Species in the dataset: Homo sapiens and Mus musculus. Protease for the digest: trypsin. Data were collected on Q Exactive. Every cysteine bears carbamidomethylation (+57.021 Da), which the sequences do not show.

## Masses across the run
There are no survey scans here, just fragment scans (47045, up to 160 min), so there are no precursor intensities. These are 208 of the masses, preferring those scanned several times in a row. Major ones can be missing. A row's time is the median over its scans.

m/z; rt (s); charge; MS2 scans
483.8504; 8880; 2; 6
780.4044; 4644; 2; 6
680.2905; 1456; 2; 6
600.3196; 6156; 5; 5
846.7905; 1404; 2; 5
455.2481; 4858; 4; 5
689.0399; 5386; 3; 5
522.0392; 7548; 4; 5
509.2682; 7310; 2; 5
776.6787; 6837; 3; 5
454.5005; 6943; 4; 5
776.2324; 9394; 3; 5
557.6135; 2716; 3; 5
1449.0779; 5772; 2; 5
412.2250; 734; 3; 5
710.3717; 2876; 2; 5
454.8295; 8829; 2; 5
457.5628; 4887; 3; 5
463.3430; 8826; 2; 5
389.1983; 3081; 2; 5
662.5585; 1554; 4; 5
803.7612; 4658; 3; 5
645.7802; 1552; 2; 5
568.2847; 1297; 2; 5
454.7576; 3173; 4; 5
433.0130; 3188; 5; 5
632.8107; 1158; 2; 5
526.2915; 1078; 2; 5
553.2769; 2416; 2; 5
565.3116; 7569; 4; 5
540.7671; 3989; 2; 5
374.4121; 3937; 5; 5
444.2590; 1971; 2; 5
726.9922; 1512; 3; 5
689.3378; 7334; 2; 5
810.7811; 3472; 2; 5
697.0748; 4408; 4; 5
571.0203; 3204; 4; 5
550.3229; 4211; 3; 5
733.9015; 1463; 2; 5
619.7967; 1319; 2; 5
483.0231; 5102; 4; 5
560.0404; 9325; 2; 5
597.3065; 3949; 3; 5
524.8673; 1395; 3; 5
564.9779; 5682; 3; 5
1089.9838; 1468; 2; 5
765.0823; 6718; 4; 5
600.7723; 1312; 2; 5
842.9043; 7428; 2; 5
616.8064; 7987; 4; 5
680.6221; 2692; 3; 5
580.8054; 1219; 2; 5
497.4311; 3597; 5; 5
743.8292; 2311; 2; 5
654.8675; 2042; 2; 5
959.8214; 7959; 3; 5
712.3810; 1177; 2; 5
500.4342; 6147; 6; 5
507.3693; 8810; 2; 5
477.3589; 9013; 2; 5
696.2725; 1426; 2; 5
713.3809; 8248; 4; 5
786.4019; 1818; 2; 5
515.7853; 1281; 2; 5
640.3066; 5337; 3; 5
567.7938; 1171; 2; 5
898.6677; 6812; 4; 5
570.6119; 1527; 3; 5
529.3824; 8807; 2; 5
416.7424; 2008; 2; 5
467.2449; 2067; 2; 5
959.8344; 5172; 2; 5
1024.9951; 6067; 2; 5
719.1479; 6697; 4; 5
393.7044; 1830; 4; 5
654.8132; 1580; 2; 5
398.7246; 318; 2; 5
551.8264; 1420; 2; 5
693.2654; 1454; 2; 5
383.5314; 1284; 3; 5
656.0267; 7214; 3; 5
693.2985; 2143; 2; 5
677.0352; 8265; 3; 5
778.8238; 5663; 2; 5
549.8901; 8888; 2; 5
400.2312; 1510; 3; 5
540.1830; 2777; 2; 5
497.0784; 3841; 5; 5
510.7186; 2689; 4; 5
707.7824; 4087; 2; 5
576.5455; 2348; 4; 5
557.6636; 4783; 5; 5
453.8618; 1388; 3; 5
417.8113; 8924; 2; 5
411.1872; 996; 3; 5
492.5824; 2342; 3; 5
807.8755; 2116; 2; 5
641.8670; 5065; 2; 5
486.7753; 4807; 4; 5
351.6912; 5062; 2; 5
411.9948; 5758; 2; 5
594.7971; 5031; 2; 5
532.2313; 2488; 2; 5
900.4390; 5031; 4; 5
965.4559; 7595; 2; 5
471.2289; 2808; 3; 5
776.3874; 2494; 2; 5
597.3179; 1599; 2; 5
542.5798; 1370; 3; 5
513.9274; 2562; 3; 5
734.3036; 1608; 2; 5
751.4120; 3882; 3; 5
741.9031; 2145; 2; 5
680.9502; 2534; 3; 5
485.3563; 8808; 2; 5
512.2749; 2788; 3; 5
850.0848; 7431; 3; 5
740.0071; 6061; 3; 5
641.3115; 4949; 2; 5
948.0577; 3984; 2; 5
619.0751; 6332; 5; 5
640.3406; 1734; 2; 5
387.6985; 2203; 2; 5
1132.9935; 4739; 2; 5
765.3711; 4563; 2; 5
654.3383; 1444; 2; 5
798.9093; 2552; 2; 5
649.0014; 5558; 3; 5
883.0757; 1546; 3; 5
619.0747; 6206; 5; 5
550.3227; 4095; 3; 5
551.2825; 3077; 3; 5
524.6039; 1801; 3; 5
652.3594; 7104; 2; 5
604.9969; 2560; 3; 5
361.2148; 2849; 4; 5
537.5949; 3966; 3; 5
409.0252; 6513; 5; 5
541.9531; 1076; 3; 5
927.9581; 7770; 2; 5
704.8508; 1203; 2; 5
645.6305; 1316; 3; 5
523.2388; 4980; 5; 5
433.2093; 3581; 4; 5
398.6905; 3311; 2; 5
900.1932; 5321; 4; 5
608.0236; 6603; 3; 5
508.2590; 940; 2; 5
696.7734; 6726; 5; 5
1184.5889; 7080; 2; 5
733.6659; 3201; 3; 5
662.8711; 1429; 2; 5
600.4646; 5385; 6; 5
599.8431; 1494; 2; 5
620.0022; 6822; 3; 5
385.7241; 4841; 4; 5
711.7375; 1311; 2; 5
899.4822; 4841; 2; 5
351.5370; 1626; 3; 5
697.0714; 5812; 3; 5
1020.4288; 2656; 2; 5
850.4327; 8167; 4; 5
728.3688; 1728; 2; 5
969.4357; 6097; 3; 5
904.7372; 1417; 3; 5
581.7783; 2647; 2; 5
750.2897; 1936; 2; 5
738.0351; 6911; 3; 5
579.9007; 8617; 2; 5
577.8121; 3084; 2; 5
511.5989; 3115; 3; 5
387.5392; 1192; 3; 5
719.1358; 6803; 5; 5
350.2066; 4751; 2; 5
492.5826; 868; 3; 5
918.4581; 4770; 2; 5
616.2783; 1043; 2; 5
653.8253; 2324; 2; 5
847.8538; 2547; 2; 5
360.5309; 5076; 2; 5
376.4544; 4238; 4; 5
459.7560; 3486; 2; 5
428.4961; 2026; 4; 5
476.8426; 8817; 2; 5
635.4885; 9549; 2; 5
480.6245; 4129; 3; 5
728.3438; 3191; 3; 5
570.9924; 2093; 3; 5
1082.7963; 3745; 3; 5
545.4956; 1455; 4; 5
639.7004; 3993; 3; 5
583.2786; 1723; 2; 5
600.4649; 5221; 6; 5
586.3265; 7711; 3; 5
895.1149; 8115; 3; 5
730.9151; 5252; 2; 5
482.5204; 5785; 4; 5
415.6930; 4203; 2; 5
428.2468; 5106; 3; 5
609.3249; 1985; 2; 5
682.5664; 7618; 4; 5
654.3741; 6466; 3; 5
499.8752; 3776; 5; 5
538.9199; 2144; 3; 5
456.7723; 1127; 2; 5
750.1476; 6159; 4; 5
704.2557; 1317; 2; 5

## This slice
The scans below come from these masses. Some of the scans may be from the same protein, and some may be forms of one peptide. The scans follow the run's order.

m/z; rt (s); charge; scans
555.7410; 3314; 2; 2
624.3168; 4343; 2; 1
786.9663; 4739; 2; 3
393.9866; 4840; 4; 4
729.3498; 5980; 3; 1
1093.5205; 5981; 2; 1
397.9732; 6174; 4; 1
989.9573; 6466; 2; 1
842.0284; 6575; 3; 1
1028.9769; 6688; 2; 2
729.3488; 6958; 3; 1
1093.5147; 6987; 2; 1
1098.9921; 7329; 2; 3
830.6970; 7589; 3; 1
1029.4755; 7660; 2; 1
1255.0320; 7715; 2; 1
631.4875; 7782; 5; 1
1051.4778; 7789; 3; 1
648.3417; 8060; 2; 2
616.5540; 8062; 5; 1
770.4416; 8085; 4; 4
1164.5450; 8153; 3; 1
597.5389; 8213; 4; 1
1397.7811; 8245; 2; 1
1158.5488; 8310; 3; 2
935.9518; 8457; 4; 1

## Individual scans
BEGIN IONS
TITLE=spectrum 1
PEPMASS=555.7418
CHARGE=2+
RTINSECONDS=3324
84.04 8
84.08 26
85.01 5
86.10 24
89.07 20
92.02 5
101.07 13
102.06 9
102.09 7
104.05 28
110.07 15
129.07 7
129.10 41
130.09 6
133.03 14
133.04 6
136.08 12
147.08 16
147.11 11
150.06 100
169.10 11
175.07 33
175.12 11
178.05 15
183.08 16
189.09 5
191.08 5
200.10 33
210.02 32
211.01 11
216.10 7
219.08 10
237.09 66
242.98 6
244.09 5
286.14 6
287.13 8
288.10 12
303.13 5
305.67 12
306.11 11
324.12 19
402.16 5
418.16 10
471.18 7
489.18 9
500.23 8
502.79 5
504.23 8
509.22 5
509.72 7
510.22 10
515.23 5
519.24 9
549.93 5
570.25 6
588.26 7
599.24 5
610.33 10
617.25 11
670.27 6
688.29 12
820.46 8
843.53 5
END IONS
Peaks accounted for: imm Q-17 84.04; imm Q 101.07; imm M 104.05; y1 150.06; b2-17 183.08; b2 200.10; y2-18 219.08; y2 237.09; int(DAV) 286.14; b3 287.13; int(QSS) 303.13; y3-18 306.11; y3 324.12; int(SQDA) 402.16; int(SSQD) 418.16; b6-18 599.24; b6 617.25; b7-18 670.27; b7 688.29
Putative peptide: AQSSQDAVSSM, 99%
Protein: Poly(U)-binding-splicing factor PUF60 (PUF60, Q9UHX1)

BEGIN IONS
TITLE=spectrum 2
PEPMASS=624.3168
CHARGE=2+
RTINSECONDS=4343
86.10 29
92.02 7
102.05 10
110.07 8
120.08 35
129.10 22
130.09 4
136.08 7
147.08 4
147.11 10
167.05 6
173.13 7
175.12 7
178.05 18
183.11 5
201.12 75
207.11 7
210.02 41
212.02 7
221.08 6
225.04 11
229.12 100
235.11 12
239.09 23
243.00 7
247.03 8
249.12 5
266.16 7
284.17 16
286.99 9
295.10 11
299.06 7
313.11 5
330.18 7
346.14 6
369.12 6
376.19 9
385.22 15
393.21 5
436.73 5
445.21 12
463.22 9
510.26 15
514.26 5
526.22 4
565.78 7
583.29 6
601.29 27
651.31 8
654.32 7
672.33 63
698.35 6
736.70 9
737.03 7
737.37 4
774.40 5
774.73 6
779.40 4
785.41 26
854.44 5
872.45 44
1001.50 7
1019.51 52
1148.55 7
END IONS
Peaks accounted for: imm L/I 86.10; imm E 102.05; imm H 110.07; imm F 120.08; y1-18 129.10; y1-17 130.09; y1 147.11; a2 201.12; int(FS-28) 207.11; b2 229.12; int(FS) 235.11; y2-18 266.16; y2 284.17; b3 376.19; y3 385.22; y7^2 393.21; y8^2 436.73; b4-18 445.21; b4 463.22; y9^2 510.26; y4 514.26; y10-18^2 565.78; y5-18 583.29; y5 601.29; y6-18 654.32; y6 672.33; y7 785.41; y8-18 854.44; y8 872.45; y9-18 1001.50; y9 1019.51; y10 1148.55
Putative peptide: VEFSIASETHK, 99%
Protein: Poly(U)-binding-splicing factor PUF60 (PUF60, Q9UHX1)

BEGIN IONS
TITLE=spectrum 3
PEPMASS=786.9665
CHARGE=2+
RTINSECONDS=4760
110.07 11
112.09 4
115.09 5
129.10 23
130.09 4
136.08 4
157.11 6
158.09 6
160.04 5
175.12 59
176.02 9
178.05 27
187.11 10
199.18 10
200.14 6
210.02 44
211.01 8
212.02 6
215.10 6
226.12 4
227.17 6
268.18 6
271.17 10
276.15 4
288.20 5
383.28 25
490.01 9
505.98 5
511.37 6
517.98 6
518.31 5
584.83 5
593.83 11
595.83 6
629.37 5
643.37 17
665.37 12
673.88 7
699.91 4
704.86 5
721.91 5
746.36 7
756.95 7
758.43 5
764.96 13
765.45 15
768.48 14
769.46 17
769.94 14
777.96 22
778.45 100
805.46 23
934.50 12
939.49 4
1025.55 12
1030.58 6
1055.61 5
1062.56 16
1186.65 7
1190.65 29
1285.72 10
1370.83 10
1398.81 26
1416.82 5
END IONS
Peaks accounted for: imm R-17 112.09; y1-18 157.11; y1-17 158.09; y1 175.12; a2 199.18; b2 227.17; y2-17 271.17; y2 288.20; b3 383.28; b4 511.37; y4 518.31; b10-18^2 584.83; b10^2 593.83; y10^2 595.83; b11^2 643.37; y11-17^2 665.37; y11^2 673.88; b12^2 699.91; y12-17^2 721.91; b6 768.48; parent-18^2 777.96; parent-17^2 778.45; y7 805.46; y8 934.50; b9 1055.61; y9 1062.56; b10 1186.65; y10 1190.65; b11 1285.72; b12 1398.81
Putative peptide: LLRKQESTVMVLR, 99%
Protein: Poly(U)-binding-splicing factor PUF60 (PUF60, Q9UHX1)

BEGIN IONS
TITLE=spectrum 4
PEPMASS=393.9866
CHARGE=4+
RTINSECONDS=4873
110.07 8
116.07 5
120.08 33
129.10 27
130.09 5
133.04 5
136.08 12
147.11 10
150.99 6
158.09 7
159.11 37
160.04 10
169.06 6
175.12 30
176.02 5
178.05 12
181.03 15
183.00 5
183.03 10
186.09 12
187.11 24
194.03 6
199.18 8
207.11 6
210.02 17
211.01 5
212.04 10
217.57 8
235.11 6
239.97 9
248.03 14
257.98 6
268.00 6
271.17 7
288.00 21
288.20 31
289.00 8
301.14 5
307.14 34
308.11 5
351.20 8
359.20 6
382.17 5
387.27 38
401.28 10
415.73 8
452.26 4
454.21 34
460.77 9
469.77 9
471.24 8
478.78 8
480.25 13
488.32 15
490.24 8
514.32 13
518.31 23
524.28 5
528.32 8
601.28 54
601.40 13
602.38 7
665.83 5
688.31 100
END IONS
Same neutral mass as scan 3, in a different charge state, but 2 min later. Recurring here: that scan's y1, y2 and y4.
Peaks accounted for: y1-17 158.09; y1 175.12; a2 199.18; y2-17 271.17; y2 288.20; y6-17^2 351.20; y3 387.27; b8-18^2 469.77; b8^2 478.78; y4 518.31; b9^2 528.32
Putative peptide: LLRKQESTVMVLR, 90%
Protein: Poly(U)-binding-splicing factor PUF60 (PUF60, Q9UHX1)

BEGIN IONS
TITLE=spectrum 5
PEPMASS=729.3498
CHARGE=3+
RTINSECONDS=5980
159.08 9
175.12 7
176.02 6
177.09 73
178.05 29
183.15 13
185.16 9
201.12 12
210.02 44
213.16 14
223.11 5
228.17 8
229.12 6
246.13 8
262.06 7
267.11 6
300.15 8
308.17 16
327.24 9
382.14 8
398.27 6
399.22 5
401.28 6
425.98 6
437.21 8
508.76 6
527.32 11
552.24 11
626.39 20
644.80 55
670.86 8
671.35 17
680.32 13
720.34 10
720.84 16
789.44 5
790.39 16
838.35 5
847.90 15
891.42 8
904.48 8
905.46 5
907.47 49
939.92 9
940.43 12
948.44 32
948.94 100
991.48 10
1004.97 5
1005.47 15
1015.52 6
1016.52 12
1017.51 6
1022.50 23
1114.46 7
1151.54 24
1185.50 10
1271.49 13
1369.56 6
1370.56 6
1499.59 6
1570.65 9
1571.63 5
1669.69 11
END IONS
Peaks accounted for: y2-18 159.08; y2 177.09; b2 228.17; int(VAE) 300.15; b3 327.24; b4 398.27; int(VVAE) 399.22; b5 527.32; b6 626.39; b7 789.44; b13^2 790.39; b14^2 847.90; b15^2 891.42; b8 904.48; b16-18^2 939.92; b16-17^2 940.43; b16^2 948.94; b17^2 1005.47; b9-17 1015.52
Putative peptide: KVVAEVYDQERFDN[Deamidated]SDLSA, 98%
Protein: Poly(U)-binding-splicing factor PUF60 (PUF60, Q9UHX1)

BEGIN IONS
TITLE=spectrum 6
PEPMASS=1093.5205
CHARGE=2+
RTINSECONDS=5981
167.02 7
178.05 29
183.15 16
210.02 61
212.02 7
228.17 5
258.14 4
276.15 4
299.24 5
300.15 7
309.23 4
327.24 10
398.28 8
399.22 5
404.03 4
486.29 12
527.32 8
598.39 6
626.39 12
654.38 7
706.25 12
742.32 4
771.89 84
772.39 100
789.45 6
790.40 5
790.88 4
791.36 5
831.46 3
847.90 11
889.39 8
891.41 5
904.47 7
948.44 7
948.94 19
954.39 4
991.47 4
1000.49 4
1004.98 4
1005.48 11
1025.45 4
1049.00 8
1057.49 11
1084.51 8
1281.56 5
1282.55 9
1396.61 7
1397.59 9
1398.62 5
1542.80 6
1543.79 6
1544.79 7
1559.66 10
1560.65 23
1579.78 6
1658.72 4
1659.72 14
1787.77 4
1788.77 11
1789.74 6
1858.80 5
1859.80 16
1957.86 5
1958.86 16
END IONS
The same neutral mass as scan 5, in a different charge state and at about the same time. Recurring here: scan 5's b6, b7, b8, b13^2, b14^2, b15^2, b16^2 and b17^2.
Peaks accounted for: b2 228.17; a3 299.24; int(VAE) 300.15; b3-18 309.23; b3 327.24; b4 398.28; int(VVAE) 399.22; b5 527.32; a6 598.39; b6 626.39; b7 789.45; b13^2 790.40; b14^2 847.90; b15^2 891.41; b8 904.47; b16^2 948.94; b17^2 1005.48; y9 1025.45; b18^2 1049.00; parent-18^2 1084.51; y11 1282.55; y12 1397.59; y13 1560.65; b13 1579.78; y14 1659.72; y15 1788.77; y16 1859.80; y17 1958.86
Putative peptide: KVVAEVYDQERFDN[Deamidated]SDLSA, 98%
Protein: Poly(U)-binding-splicing factor PUF60 (PUF60, Q9UHX1)

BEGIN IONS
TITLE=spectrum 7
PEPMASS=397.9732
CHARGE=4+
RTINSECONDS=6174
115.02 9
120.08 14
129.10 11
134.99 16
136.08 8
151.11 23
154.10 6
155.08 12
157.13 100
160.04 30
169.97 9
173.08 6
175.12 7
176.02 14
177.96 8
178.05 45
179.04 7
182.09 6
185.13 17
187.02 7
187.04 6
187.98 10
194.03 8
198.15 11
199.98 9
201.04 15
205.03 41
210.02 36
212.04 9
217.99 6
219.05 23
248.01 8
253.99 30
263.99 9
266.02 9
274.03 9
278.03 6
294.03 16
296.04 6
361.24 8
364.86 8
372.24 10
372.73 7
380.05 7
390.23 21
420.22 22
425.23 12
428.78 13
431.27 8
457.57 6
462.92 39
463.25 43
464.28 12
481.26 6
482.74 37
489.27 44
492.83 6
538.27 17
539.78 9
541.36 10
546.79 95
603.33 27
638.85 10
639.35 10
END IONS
Peaks accounted for: imm F 120.08; y1-18 129.10; a2 157.13; b2 185.13; y9^3 364.86; y4 431.27; y8^2 489.27; y9-17^2 538.27; y9^2 546.79; y10^2 603.33; y11^2 638.85; y11^2 M+1 639.35
Putative peptide: AIQALN[Deamidated]GRWFAGRK, 85%
Protein: Poly(U)-binding-splicing factor PUF60 (PUF60, Q9UHX1)

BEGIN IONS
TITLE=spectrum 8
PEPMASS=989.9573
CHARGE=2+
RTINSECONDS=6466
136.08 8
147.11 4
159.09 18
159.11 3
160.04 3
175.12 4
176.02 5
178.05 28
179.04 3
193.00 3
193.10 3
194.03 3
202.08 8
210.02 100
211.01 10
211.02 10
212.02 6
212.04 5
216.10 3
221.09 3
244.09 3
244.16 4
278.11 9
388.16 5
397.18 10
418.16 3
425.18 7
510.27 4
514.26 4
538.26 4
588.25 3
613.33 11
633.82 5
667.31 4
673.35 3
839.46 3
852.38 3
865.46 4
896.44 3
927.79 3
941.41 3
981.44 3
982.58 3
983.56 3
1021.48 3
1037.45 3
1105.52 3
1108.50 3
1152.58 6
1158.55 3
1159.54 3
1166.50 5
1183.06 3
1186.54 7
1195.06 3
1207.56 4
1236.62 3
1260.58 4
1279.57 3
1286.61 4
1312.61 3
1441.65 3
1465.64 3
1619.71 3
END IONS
Peaks accounted for: imm Y 136.08; a2 193.10; b2 221.09; b3 278.11; a4 397.18; b4 425.18; b5 538.26; y6-18 588.25; b6 667.31; b15^2 852.38; b8-18 941.41; parent-17^2 981.44; b10 1158.55; b11 1286.61; y12 1312.61; y13 1441.65
Putative peptide: GYGFIEYEKAQSSQDAVS, 90%
Protein: Poly(U)-binding-splicing factor PUF60 (PUF60, Q9UHX1)

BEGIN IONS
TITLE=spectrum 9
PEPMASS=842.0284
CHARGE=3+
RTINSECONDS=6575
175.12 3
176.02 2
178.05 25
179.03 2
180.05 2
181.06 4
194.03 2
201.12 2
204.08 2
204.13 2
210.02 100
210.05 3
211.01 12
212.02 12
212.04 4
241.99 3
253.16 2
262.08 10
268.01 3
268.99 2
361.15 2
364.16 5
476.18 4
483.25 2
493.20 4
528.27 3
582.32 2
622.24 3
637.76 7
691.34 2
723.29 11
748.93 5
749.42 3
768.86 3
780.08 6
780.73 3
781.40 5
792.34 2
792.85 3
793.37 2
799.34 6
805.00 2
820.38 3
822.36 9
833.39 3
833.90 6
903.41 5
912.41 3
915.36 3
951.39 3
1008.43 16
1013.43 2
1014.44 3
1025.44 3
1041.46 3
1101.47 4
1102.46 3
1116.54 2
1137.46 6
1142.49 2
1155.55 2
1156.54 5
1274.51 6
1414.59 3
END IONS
Peaks accounted for: y2 204.13; b2 262.08; b3 361.15; y3 364.16; b4 476.18; y4 493.20; y5 622.24; b11^2 637.76; y6 723.29; b7-17 799.34; y7 822.36; b8-17 912.41; y8 951.39; y9 1008.43; y10 1137.46; b11 1274.51
Putative peptide: NM[Oxidation]VDPKDIDDDLEGEVTEECGK, 99%
Protein: Poly(U)-binding-splicing factor PUF60 (PUF60, Q9UHX1)

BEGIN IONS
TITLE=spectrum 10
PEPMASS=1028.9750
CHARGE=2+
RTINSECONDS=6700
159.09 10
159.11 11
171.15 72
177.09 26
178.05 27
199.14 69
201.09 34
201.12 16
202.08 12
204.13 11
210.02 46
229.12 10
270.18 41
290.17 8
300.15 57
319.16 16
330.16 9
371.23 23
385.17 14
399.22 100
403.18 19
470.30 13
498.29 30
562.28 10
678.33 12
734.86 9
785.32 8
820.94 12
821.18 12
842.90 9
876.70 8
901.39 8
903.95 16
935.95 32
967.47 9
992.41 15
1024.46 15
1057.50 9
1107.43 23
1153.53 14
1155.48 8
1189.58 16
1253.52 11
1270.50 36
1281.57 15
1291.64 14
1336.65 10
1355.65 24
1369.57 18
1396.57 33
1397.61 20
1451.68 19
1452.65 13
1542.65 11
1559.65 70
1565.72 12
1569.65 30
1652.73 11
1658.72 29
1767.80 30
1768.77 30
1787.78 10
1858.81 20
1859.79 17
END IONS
Peaks accounted for: a2 171.15; y2 177.09; b2 199.14; int(AE) 201.09; int(LS) 201.12; int(NS) 202.08; int(EV) 229.12; b3 270.18; y3 290.17; int(VAE) 300.15; a4 371.23; b4 399.22; int(SDLS) 403.18; a5 470.30; b5 498.29; y9 1024.46; y10 1153.53; b10 1189.58; y11 1281.57; b11 1336.65; y12 1396.57; b12 1451.68; y13-17 1542.65; y13 1559.65; b13 1565.72; b14 1652.73; y14 1658.72; b15 1767.80; y15 1787.78; y16 1858.81
Putative peptide: VVAEVYDQERFDNSDLSA, 99%
Protein: Poly(U)-binding-splicing factor PUF60 (PUF60, Q9UHX1)

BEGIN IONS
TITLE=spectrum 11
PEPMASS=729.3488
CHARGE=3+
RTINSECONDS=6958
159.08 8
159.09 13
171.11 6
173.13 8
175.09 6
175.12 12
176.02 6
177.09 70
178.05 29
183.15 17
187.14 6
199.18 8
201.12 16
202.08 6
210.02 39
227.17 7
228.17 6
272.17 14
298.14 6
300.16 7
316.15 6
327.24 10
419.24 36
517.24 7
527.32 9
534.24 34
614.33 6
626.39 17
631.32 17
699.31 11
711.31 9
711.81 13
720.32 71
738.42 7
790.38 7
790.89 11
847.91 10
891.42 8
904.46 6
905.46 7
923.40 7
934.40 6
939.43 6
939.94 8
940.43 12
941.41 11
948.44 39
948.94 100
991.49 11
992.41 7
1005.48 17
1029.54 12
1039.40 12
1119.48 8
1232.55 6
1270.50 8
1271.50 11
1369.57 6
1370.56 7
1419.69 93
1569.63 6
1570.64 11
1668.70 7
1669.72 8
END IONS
Same neutral mass as scan 6, in a different charge state, but 16 min later. The peaks in common include scan 6's b5, b6, b8, b13^2, b14^2, b15^2, b16^2 and b17^2.
Peaks accounted for: y2-18 159.08; y2 177.09; b2 228.17; int(SDL-18) 298.14; int(VAE) 300.16; int(SDL) 316.15; b3 327.24; b5 527.32; b6 626.39; y12^2 699.31; b13^2 790.38; b14^2 847.91; b15^2 891.42; b8 904.46; b8 M+1 905.46; b16-18^2 939.94; b16-17^2 940.43; b16^2 948.94; b17^2 1005.48
Putative peptide: KVVAEVYDQERFDN[Deamidated]SDLSA, 70% or KVVAEVYDQ[Deamidated]ERFDNSDLSA, 15%
Same sequence; the site is what is uncertain.
Protein: Poly(U)-binding-splicing factor PUF60 (PUF60, Q9UHX1)

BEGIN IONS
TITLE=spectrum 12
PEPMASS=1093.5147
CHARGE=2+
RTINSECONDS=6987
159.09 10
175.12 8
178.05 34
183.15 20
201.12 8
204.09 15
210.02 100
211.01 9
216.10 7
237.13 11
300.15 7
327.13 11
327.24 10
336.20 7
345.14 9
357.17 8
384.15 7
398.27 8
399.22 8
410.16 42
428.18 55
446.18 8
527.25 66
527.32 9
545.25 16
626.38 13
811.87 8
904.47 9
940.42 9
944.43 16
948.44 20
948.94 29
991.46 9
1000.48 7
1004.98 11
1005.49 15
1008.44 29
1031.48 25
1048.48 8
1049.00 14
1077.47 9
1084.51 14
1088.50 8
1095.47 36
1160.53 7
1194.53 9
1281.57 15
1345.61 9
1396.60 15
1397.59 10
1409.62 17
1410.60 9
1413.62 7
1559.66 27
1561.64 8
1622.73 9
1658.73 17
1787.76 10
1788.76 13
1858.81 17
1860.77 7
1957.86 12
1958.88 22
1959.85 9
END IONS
Peaks accounted for: int(VAE) 300.15; b3 327.24; b4 398.27; int(VVAE) 399.22; b5 527.32; b6 626.38; b8 904.47; b16^2 948.44; b16^2 M+1 948.94; b17^2 1004.98; b17^2 M+1 1005.49; b18^2 1048.48; parent-17^2 1084.51; y11 1281.57; y12 1396.60; y13 1559.66; y14 1658.73; y15 1787.76; y15 M+1 1788.76; y16 1858.81; y17 1957.86
Putative peptide: KVVAEVYDQERFDNSDLSA selected as M+1, 70% or KVVAEVYDQERFDN[Deamidated]SDLSA, 15%
Protein: Poly(U)-binding-splicing factor PUF60 (PUF60, Q9UHX1)

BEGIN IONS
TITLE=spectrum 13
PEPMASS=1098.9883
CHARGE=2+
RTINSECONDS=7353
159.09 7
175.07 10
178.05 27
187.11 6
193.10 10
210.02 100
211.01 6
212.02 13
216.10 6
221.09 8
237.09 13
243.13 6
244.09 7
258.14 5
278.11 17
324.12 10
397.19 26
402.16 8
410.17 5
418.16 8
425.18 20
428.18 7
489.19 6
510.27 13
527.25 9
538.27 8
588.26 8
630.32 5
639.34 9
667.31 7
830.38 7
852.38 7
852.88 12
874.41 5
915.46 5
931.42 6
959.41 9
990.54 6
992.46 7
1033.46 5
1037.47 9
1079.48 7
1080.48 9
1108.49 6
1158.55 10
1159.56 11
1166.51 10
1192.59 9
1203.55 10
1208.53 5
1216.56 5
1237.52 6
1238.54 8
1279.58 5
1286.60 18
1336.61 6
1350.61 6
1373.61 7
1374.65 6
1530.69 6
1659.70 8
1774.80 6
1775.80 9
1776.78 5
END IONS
Against scan 8, the neutral mass is about 218.06 Da heavier. Recurring here: that scan's b2, b3, b4, b5, b6, b10, b11 and b15^2. Shifted by that mass: scan 8's y12 to 1530.69 (y14 here), y13 to 1659.70 (y15 here).
Peaks accounted for: a2 193.10; b2 221.09; y2 237.09; int(AVS) 258.14; b3 278.11; y3 324.12; a4 397.19; int(SQDA) 402.16; int(SSQD) 418.16; b4 425.18; a5 510.27; b5 538.27; b6 667.31; b7 830.38; b15^2 852.38; b15^2 M+1 852.88; a8 931.42; b8 959.41; b10 1158.55; b10 M+1 1159.56; b11 1286.60; b12 1373.61; y14 1530.69; y15 1659.70; b16 1774.80; b16 M+1 1775.80
Putative peptide: GYGFIEYEKAQSSQDAVSSM, 99%
Protein: Poly(U)-binding-splicing factor PUF60 (PUF60, Q9UHX1)

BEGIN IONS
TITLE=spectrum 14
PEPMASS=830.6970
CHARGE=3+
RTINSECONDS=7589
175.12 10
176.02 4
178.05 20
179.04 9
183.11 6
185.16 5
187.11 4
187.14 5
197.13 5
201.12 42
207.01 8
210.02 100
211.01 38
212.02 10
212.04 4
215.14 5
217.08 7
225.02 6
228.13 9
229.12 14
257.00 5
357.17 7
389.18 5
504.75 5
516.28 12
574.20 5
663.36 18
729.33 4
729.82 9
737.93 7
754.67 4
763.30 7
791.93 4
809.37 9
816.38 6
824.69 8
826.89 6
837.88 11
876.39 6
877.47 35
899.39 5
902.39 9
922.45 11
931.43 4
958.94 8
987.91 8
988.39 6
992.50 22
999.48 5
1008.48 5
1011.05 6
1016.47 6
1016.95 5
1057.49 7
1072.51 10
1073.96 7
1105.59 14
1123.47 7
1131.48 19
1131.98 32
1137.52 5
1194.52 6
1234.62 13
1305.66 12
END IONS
Peaks accounted for: y1 175.12; a2 201.12; int(GAV) 228.13; b2 229.12; y9^2 504.75; y5 516.28; b5 574.20; y6 663.36; y14^2 809.37; parent-18^3 824.69; y15^2 837.88; y16^2 902.39; y17^2 958.94; b17^2 987.91; y9 1008.48; y18^2 1016.47; y19^2 1073.96; y20^2 1131.48; y20^2 M+1 1131.98
Putative peptide: DIDDDLEGEVTEECGKFGAVNR plus a sodium ion in place of a proton (+21.982 Da), site not determined, 90%
Protein: Poly(U)-binding-splicing factor PUF60 (PUF60, Q9UHX1)

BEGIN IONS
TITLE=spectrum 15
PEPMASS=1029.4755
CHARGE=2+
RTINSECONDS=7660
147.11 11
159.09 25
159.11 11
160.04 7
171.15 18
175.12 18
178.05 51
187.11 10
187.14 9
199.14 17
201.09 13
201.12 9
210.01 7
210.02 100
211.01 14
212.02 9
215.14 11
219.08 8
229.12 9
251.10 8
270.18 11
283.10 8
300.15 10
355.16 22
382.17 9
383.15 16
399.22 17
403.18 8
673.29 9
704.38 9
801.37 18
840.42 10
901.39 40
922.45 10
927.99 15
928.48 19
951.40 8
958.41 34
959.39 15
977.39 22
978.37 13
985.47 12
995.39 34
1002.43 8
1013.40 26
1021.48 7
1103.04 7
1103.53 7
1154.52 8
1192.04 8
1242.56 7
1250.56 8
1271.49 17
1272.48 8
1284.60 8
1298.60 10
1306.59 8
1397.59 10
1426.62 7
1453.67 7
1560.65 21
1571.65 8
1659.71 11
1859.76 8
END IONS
Peaks accounted for: a2 171.15; b2 199.14; b3 270.18; b4 399.22; y12 1397.59; y13 1560.65; y14 1659.71; y16 1859.76
Putative peptide: VVAEVYDQERFDN[Deamidated]SDLSA, 50% or VVAEVYDQ[Deamidated]ERFDNSDLSA, 5%
Same sequence; the site is what is uncertain.
Protein: Poly(U)-binding-splicing factor PUF60 (PUF60, Q9UHX1), if the peptide is right

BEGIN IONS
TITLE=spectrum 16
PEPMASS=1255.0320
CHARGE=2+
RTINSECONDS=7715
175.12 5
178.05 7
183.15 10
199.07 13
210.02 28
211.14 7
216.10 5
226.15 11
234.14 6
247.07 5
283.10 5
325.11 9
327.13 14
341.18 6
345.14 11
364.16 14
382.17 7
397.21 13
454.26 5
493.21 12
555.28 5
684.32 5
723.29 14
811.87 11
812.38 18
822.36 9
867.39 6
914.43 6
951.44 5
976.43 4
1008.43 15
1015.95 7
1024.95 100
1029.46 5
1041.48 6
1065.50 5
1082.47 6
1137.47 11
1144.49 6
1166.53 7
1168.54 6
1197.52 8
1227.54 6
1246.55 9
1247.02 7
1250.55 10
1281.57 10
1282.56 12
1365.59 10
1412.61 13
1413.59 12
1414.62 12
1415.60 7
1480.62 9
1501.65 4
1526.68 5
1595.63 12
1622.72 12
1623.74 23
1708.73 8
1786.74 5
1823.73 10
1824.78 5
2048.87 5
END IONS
Relative to scan 9, the neutral mass is about 15.01 Da lighter. The peaks in common include scan 9's y3, y4, y6, y7, y9 and y10. Moved by the same mass: that scan's b2 to 247.07.
Peaks accounted for: int(PK) 226.15; b2 247.07; int(DPK) 341.18; y3 364.16; int(PKDI) 454.26; y4 493.21; int(PKDIDD) 684.32; y6 723.29; y7 822.36; b8 914.43; y17^2 976.43; y9 1008.43; y18-18^2 1015.95; y18^2 1024.95; b9 1029.46; y19^2 1082.47; y10 1137.47; b10 1144.49; y21^2 1197.52; y11 1250.55; y12 1365.59; y13 1480.62; b13 1501.65; y14 1595.63; y15 1708.73; b16 1786.74; y16 1823.73; y18 2048.87
Putative peptide: N[Deamidated]MVDPKDIDDDLEGEVTEECGK, 99%
Protein: Poly(U)-binding-splicing factor PUF60 (PUF60, Q9UHX1)

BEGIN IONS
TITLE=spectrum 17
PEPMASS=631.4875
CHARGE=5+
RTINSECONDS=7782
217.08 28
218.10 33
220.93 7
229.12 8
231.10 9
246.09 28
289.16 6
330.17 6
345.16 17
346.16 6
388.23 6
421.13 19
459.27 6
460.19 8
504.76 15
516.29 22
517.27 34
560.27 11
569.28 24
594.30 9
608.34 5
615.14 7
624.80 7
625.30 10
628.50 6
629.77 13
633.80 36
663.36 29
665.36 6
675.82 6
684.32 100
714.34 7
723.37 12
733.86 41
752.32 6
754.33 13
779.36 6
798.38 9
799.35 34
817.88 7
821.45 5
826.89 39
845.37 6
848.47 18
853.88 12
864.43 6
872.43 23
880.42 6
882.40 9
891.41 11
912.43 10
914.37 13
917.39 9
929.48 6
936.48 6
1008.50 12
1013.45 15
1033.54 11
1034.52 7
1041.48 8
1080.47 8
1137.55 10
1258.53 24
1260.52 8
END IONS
Peaks accounted for: a2 218.10; int(DI) 229.12; int(TE) 231.10; b2 246.09; y2 289.16; int(EVT) 330.17; b3 345.16; int(CGK) 346.16; y3 388.23; y4 459.27; b4 460.19; y9^2 504.76; y5 516.29; y10-18^2 560.27; y10^2 569.28; y11-18^2 624.80; y11-18^2 M+1 625.30; b11^2 629.77; y11^2 633.80; y6 663.36; y12^2 684.32; y13^2 733.86; y14^2 798.38; y15-18^2 817.88; y15^2 826.89; y8 848.47; y16-18^2 882.40; y16^2 891.41; y9 1008.50; y10 1137.55; b11 1258.53
Putative peptide: NMVDPKDIDDDLEGEVTEECGKFGAVNR selected as M+1, 99%
Protein: Poly(U)-binding-splicing factor PUF60 (PUF60, Q9UHX1)

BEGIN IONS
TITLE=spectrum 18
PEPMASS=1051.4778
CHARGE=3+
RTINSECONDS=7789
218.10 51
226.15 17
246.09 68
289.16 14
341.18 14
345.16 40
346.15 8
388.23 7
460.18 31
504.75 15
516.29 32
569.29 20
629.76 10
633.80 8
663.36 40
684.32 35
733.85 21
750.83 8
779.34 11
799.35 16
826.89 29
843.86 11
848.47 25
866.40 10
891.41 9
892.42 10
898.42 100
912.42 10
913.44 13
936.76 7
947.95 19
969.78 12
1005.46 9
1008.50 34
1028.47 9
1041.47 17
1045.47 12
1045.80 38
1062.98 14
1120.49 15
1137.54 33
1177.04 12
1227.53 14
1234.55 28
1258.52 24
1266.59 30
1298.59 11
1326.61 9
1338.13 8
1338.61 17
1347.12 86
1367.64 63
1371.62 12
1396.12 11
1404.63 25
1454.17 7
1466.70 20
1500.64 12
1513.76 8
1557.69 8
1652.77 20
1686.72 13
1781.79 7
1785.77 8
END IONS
Against scan 14, the neutral mass is about 662.34 Da heavier. Shared peaks include scan 14's y5, y6, y9 and y9^2.
Peaks accounted for: a2 218.10; int(PK) 226.15; b2 246.09; y2 289.16; int(DPK) 341.18; b3 345.16; int(CGK) 346.15; y3 388.23; b4 460.18; y9^2 504.75; y5 516.29; b11^2 629.76; y11^2 633.80; y6 663.36; y12^2 684.32; y13^2 733.85; b13^2 750.83; b14^2 779.34; y15^2 826.89; b15^2 843.86; y8 848.47; y16^2 891.41; b8 913.44; y17^2 947.95; y26^3 969.78; y18^2 1005.46; y9 1008.50; b9 1028.47; parent-18^3 1045.47; parent-17^3 1045.80; y19^2 1062.98; y20^2 1120.49; y10 1137.54; y21^2 1177.04; y22^2 1234.55; b11 1258.52; y11 1266.59; y23^2 1298.59; y24-17^2 1338.61; y24^2 1347.12; y12 1367.64; b12 1371.62; y25-17^2 1396.12; y25^2 1404.63; y26^2 1454.17; y13 1466.70; b13 1500.64; y15 1652.77; b15 1686.72; y16 1781.79; b16 1785.77
Putative peptide: NMVDPKDIDDDLEGEVTEECGKFGAVNR, 99%
Protein: Poly(U)-binding-splicing factor PUF60 (PUF60, Q9UHX1)

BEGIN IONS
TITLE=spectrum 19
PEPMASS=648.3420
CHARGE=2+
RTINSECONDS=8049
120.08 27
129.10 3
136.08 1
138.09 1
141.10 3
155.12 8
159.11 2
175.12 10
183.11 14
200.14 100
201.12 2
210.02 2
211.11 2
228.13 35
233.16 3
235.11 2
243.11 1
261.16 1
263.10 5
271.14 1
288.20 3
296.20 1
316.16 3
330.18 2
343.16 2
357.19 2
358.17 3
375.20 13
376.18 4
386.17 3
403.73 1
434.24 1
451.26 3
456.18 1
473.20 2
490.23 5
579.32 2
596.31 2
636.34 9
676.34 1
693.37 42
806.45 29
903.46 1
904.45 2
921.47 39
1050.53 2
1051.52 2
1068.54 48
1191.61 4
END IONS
Peaks accounted for: imm F 120.08; imm Y 136.08; y1 175.12; a2 200.14; b2-17 211.11; b2 228.13; int(LF-28) 233.16; int(FD-28) 235.11; int(GGQ) 243.11; int(LF) 261.16; int(FD) 263.10; y2 288.20; int(DLGG) 343.16; b3-18 357.19; b3-17 358.17; b3 375.20; int(LFD) 376.18; y7^2 403.73; y3-17 434.24; y3 451.26; b4-17 473.20; b4 490.23; y4 579.32; y5 636.34; y6-17 676.34; y6 693.37; y7 806.45; y8-18 903.46; y8-17 904.45; y8 921.47; y9-18 1050.53; y9-17 1051.52; y9 1068.54
Putative peptide: NLFDLGGQYLR, 99%
Protein: Poly(U)-binding-splicing factor PUF60 (PUF60, Q9UHX1)

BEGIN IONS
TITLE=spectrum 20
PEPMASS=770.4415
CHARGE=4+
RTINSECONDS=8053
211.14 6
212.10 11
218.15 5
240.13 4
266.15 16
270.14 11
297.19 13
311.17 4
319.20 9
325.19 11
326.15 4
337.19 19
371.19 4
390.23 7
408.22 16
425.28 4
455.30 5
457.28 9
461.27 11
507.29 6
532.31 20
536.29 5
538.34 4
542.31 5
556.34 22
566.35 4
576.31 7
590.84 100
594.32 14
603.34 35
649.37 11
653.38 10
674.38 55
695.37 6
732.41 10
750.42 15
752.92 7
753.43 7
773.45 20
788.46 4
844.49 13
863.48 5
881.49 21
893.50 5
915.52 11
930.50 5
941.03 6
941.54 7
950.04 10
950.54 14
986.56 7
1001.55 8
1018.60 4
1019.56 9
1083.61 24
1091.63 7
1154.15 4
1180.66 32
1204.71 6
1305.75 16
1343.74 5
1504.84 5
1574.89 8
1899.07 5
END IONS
Peaks accounted for: int(PL) 211.14; int(PGG) 212.10; y2 218.15; int(PAA) 240.13; int(PPA) 266.15; int(TPA) 270.14; int(PAAA) 311.17; y3 319.20; int(PGGL) 325.19; int(PPM) 326.15; int(PPAA) 337.19; int(TPAT) 371.19; y4 390.23; int(PPAAA) 408.22; int(PLLT) 425.28; y5 461.27; int(PPAAAV) 507.29; y6 532.31; int(PPMPL) 536.29; b6-18 538.34; y13^2 542.31; b6 556.34; y14^2 590.84; y7 603.34; int(PPMPLL) 649.37; b13^2 653.38; y8 674.38; y18^2 752.92; y18^2 M+1 753.43; y9 773.45; y10 844.49; b9-18 863.48; b9 881.49; b19^2 893.50; y11 915.52; b20-18^2 941.03; b20-18^2 M+1 941.54; b20^2 950.04; b20^2 M+1 950.54; y12 986.56; y13 1083.61; b11 1091.63; y14 1180.66; b12 1204.71; b13 1305.75; y18 1504.84; b16 1574.89; b20 1899.07
Putative peptide: VGKAVTPPMPLLTPATPGGLPPAAAVAAAAATAK, 99%
Protein: Poly(U)-binding-splicing factor PUF60 (PUF60, Q9UHX1)

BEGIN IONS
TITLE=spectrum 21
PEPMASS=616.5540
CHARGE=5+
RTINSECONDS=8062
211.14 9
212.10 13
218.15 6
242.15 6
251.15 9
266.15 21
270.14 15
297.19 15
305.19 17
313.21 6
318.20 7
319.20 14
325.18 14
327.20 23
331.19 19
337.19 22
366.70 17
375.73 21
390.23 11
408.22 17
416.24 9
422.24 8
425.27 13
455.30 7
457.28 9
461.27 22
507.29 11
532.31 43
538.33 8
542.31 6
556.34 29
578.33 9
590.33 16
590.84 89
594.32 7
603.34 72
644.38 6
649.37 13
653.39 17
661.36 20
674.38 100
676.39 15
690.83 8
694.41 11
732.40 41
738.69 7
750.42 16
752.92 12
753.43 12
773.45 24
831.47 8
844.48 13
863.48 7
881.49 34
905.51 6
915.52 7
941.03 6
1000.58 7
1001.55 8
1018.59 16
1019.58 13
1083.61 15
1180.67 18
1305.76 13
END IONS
Same neutral mass as scan 20, in a different charge state and at about the same time. Shared peaks include scan 20's y9, y10, y11, y13, y13^2, y14, y14^2 and y18^2.
Peaks accounted for: int(PL) 211.14; int(PGG) 212.10; y2 218.15; int(AAV) 242.15; int(PPA) 266.15; int(TPA) 270.14; b7-18^2 318.20; y3 319.20; int(PGGL) 325.18; b7^2 327.20; int(PPAA) 337.19; b8^2 375.73; y4 390.23; int(PPAAA) 408.22; int(PGGLP) 422.24; int(PLLT) 425.27; y5 461.27; int(PPAAAV) 507.29; y6 532.31; b6-18 538.33; y13^2 542.31; b6 556.34; y14^2 590.84; y7 603.34; b13-18^2 644.38; int(PPMPLL) 649.37; y8 674.38; y18^2 752.92; y18^2 M+1 753.43; y9 773.45; y10 844.48; b9-18 863.48; b9 881.49; y11 915.52; b20-18^2 941.03; y13 1083.61; y14 1180.67; b13 1305.76
Putative peptide: VGKAVTPPMPLLTPATPGGLPPAAAVAAAAATAK, 99%
Protein: Poly(U)-binding-splicing factor PUF60 (PUF60, Q9UHX1)

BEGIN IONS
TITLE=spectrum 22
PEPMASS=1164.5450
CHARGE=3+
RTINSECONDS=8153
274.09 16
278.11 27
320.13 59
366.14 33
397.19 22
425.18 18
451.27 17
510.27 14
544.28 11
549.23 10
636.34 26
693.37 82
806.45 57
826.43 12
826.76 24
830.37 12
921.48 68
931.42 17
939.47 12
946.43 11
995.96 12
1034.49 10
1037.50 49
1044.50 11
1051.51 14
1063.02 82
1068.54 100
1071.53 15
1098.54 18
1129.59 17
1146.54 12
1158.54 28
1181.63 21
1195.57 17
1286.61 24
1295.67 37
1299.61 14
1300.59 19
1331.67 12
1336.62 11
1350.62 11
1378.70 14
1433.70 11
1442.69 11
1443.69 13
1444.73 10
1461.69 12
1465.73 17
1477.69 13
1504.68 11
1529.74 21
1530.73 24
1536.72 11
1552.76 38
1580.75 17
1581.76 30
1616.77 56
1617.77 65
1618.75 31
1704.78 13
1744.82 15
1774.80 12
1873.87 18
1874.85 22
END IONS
Peaks accounted for: b3 278.11; a4 397.19; b4 425.18; y3 451.27; y5 636.34; y6 693.37; y7 806.45; b7 830.37; y8 921.48; y9-17 1051.51; y9 1068.54; b10 1158.54; y10 1181.63; b11 1286.61; y11 1295.67; y12-64 1378.70; y12 1442.69; y12 M+1 1443.69; y13-64 1465.73; y13 1529.74; y14-64 1552.76; y14 1616.77; y14 M+1 1617.77; b16 1774.80; b17 1873.87
Putative peptide: GYGFIEYEKAQSSQDAVSSM[Oxidation]NLFDLGGQYLR selected as M+2, 85% or GYGFIEYEKAQSSQ[Deamidated]DAVSSM[Oxidation]NLFDLGGQYLR selected as M+1, 15%
The 1 Da shift has two readings: isotope or deamidation.
Protein: Poly(U)-binding-splicing factor PUF60 (PUF60, Q9UHX1)

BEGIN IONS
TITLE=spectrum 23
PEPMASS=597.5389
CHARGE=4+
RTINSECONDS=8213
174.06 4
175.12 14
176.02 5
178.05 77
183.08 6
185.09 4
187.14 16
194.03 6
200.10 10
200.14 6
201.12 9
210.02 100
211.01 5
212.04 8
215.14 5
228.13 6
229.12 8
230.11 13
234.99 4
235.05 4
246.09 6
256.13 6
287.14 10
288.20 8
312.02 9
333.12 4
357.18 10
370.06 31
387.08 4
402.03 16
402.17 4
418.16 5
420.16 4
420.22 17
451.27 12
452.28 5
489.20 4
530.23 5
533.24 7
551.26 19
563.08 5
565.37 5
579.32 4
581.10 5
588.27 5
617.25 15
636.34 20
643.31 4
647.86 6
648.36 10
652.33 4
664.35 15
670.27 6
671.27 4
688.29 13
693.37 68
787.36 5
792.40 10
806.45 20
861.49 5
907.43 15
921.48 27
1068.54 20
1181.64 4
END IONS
Against scan 19, the neutral mass is about 1091.46 Da heavier. Recurring here: scan 19's y2, y3, y4, y5, y6, y7, y8 and y9.
Peaks accounted for: y1 175.12; b2-17 183.08; b2 200.10; int(LGG) 228.13; y2 288.20; int(SMN) 333.12; int(SSMN) 420.16; y3 451.27; y4 579.32; b6 617.25; y5 636.34; b7-18 670.27; b7 688.29; y6 693.37; b8 787.36; y7 806.45; y8 921.48; y9 1068.54; y10 1181.64
Putative peptide: AQSSQDAVSSMNLFDLGGQYLR, 99%
Protein: Poly(U)-binding-splicing factor PUF60 (PUF60, Q9UHX1)

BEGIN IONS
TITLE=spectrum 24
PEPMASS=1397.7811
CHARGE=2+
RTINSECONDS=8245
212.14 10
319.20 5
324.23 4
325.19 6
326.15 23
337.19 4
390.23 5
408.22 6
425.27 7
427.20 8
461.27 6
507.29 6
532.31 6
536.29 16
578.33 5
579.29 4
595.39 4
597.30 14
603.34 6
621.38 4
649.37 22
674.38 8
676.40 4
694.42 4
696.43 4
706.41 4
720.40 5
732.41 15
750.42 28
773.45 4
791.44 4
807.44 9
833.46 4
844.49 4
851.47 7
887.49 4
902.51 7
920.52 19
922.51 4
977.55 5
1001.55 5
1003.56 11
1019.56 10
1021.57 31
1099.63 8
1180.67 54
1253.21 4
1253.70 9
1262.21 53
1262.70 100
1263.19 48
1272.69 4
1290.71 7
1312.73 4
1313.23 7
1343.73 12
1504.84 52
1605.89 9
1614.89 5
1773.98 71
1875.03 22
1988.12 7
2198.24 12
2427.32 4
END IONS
Relative to scan 21, this peptide measures about 284.19 Da lighter. The peaks in common include that scan's y4, y5, y6, y7, y8, y9, y10 and y14. Shifted by that mass: scan 21's b9 to 597.30 (b6 here), b13 to 1021.57 (b10 here).
Peaks accounted for: y3 319.20; int(PLL) 324.23; int(PGGL) 325.19; int(PPM) 326.15; int(PPAA) 337.19; y4 390.23; int(PPAAA) 408.22; int(PLLT) 425.27; int(TPPM) 427.20; y5 461.27; int(PPAAAV) 507.29; y6 532.31; int(PPMPL) 536.29; b6-18 579.29; b6 597.30; y7 603.34; int(PPMPLL) 649.37; y8 674.38; y9 773.45; b8 807.44; y10 844.49; y21^2 887.49; b9-18 902.51; b9 920.52; b10-18 1003.56; b10 1021.57; y25^2 1099.63; y14 1180.67; y28-17^2 1253.70; b13-18 1272.69; b13 1290.71; y29^2 1312.73; y29^2 M+1 1313.23; y18 1504.84; y19 1605.89; b17 1614.89; y21 1773.98; y22 1875.03; y23 1988.12; y25 2198.24
Putative peptide: AVTPPMPLLTPATPGGLPPAAAVAAAAATAK, 99%
Protein: Poly(U)-binding-splicing factor PUF60 (PUF60, Q9UHX1)

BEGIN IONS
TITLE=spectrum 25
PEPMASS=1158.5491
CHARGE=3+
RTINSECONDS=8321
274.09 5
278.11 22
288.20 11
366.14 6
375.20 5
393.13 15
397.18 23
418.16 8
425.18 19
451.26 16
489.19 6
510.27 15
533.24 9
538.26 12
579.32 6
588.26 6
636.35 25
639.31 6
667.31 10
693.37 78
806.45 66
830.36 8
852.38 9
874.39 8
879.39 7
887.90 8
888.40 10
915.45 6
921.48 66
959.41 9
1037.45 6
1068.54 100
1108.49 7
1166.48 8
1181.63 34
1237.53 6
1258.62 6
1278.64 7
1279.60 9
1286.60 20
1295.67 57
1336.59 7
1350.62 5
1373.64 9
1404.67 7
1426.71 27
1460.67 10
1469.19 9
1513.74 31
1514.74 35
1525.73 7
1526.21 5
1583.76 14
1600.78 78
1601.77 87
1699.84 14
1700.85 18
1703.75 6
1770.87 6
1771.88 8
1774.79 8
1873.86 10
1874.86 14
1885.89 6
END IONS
Against scan 23, this peptide measures about 1086.50 Da heavier. The peaks in common include that scan's y3, y4, y5, y6, y7, y8, y9 and y10. Moved by the same mass: that scan's b2 to 1286.60 (b11 here), b6 to 1703.75 (b15 here), b7 to 1774.79 (b16 here), b8 to 1873.86 (b17 here).
Peaks accounted for: b3 278.11; y2 288.20; int(NLF) 375.20; a4 397.18; int(SSQD) 418.16; b4 425.18; y3 451.26; a5 510.27; b5 538.26; y4 579.32; y5 636.35; a6 639.31; b6 667.31; y6 693.37; y7 806.45; b7 830.36; b15^2 852.38; b16^2 887.90; b16^2 M+1 888.40; y8 921.48; b8 959.41; y9 1068.54; y10 1181.63; y11-17 1278.64; b11 1286.60; y11 1295.67; b12 1373.64; y12 1426.71; b13 1460.67; y13 1513.74; y13 M+1 1514.74; y14-17 1583.76; y14 1600.78; y14 M+1 1601.77; y15 1699.84; y15 M+1 1700.85; b15 1703.75; y16 1770.87; y16 M+1 1771.88; b16 1774.79; b17 1873.86; b17 M+1 1874.86; y17 1885.89
Putative peptide: GYGFIEYEKAQSSQDAVSSMNLFDLGGQYLR, 99%
Protein: Poly(U)-binding-splicing factor PUF60 (PUF60, Q9UHX1)

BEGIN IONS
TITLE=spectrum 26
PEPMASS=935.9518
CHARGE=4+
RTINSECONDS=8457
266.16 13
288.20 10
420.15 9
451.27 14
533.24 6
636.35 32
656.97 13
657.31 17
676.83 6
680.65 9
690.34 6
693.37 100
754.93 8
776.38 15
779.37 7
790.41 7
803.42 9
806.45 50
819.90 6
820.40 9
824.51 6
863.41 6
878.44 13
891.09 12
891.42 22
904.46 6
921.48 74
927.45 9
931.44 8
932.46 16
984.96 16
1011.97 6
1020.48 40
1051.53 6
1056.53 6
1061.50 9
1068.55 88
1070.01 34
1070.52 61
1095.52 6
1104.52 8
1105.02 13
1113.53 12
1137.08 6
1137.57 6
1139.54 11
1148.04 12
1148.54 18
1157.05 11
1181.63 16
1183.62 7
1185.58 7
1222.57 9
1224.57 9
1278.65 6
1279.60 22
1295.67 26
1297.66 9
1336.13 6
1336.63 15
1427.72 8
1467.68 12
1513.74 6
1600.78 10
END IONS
Peaks accounted for: b2 266.16; y2 288.20; int(SSMN) 420.15; y3 451.27; y5 636.35; b17^3 656.97; b17^3 M+1 657.31; b11^2 676.83; b18^3 680.65; b6 690.34; y6 693.37; b13^2 776.38; b7 803.42; y7 806.45; b14^2 819.90; b14^2 M+1 820.40; b15^2 863.41; b24^3 891.09; b24^3 M+1 891.42; a8 904.46; y8 921.48; b16^2 927.45; b8 932.46; b17^2 984.96; b18-17^2 1011.97; b18^2 1020.48; b19-17^2 1061.50; y9 1068.55; b19^2 1070.01; b19^2 M+1 1070.52; b9 1095.52; b20-18^2 1104.52; b20-17^2 1105.02; b20^2 1113.53; y30^3 1139.54; b21-18^2 1148.04; b21-17^2 1148.54; b21^2 1157.05; y10 1181.63; b22^2 1222.57; b10 1224.57; y11-17 1278.65; b23^2 1279.60; y11 1295.67; b24^2 1336.13; b24^2 M+1 1336.63; y13 1513.74; y14 1600.78
Putative peptide: HKGYGFIEYEKAQSSQDAVSSMNLFDLGGQYLR selected as M+2, 99%
Protein: Poly(U)-binding-splicing factor PUF60 (PUF60, Q9UHX1)

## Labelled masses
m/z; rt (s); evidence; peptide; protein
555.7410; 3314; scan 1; AQSSQDAVSSM; PUF60
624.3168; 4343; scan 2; VEFSIASETHK; PUF60
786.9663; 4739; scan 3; LLRKQESTVMVLR; PUF60
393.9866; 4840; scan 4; LLRKQESTVMVLR; PUF60
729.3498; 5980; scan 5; KVVAEVYDQERFDN[Deamidated]SDLSA; PUF60
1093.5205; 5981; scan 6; KVVAEVYDQERFDN[Deamidated]SDLSA; PUF60
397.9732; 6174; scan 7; AIQALN[Deamidated]GRWFAGRK; PUF60
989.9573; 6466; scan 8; GYGFIEYEKAQSSQDAVS; PUF60
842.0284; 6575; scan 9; NM[Oxidation]VDPKDIDDDLEGEVTEECGK; PUF60
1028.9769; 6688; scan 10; VVAEVYDQERFDNSDLSA; PUF60
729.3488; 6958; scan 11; KVVAEVYDQERFDN[Deamidated]SDLSA (site uncertain); PUF60
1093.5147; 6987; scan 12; KVVAEVYDQERFDNSDLSA selected as M+1 (modification uncertain); PUF60
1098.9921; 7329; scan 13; GYGFIEYEKAQSSQDAVSSM; PUF60
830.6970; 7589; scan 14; DIDDDLEGEVTEECGKFGAVNR, carrying a sodium ion in place of a proton (+21.982 Da) at an undetermined site; PUF60
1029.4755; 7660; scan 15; VVAEVYDQERFDN[Deamidated]SDLSA (only a guess); PUF60, if the peptide is right
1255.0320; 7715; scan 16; N[Deamidated]MVDPKDIDDDLEGEVTEECGK; PUF60
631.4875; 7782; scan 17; NMVDPKDIDDDLEGEVTEECGKFGAVNR selected as M+1; PUF60
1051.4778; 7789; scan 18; NMVDPKDIDDDLEGEVTEECGKFGAVNR; PUF60
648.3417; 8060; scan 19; NLFDLGGQYLR; PUF60
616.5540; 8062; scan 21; VGKAVTPPMPLLTPATPGGLPPAAAVAAAAATAK; PUF60
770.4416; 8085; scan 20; VGKAVTPPMPLLTPATPGGLPPAAAVAAAAATAK; PUF60
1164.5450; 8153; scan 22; GYGFIEYEKAQSSQDAVSSM[Oxidation]NLFDLGGQYLR selected as M+2; PUF60
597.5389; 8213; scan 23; AQSSQDAVSSMNLFDLGGQYLR; PUF60
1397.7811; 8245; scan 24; AVTPPMPLLTPATPGGLPPAAAVAAAAATAK; PUF60
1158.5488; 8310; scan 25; GYGFIEYEKAQSSQDAVSSMNLFDLGGQYLR; PUF60
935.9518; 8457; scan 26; HKGYGFIEYEKAQSSQDAVSSMNLFDLGGQYLR selected as M+2; PUF60

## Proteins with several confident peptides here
- Scans 1, 2, 3, 4, 5, 6, 7, 8, 9, 10, 11, 12, 13, 14, 16, 17, 18, 19, 20, 21, 22, 23, 24, 25 and 26: 17 peptides of Poly(U)-binding-splicing factor PUF60 (PUF60, Q9UHX1). These scans cover residues 266-332, 455-495 and 517-559 of its 559 residues. Scan 15 may belong here too.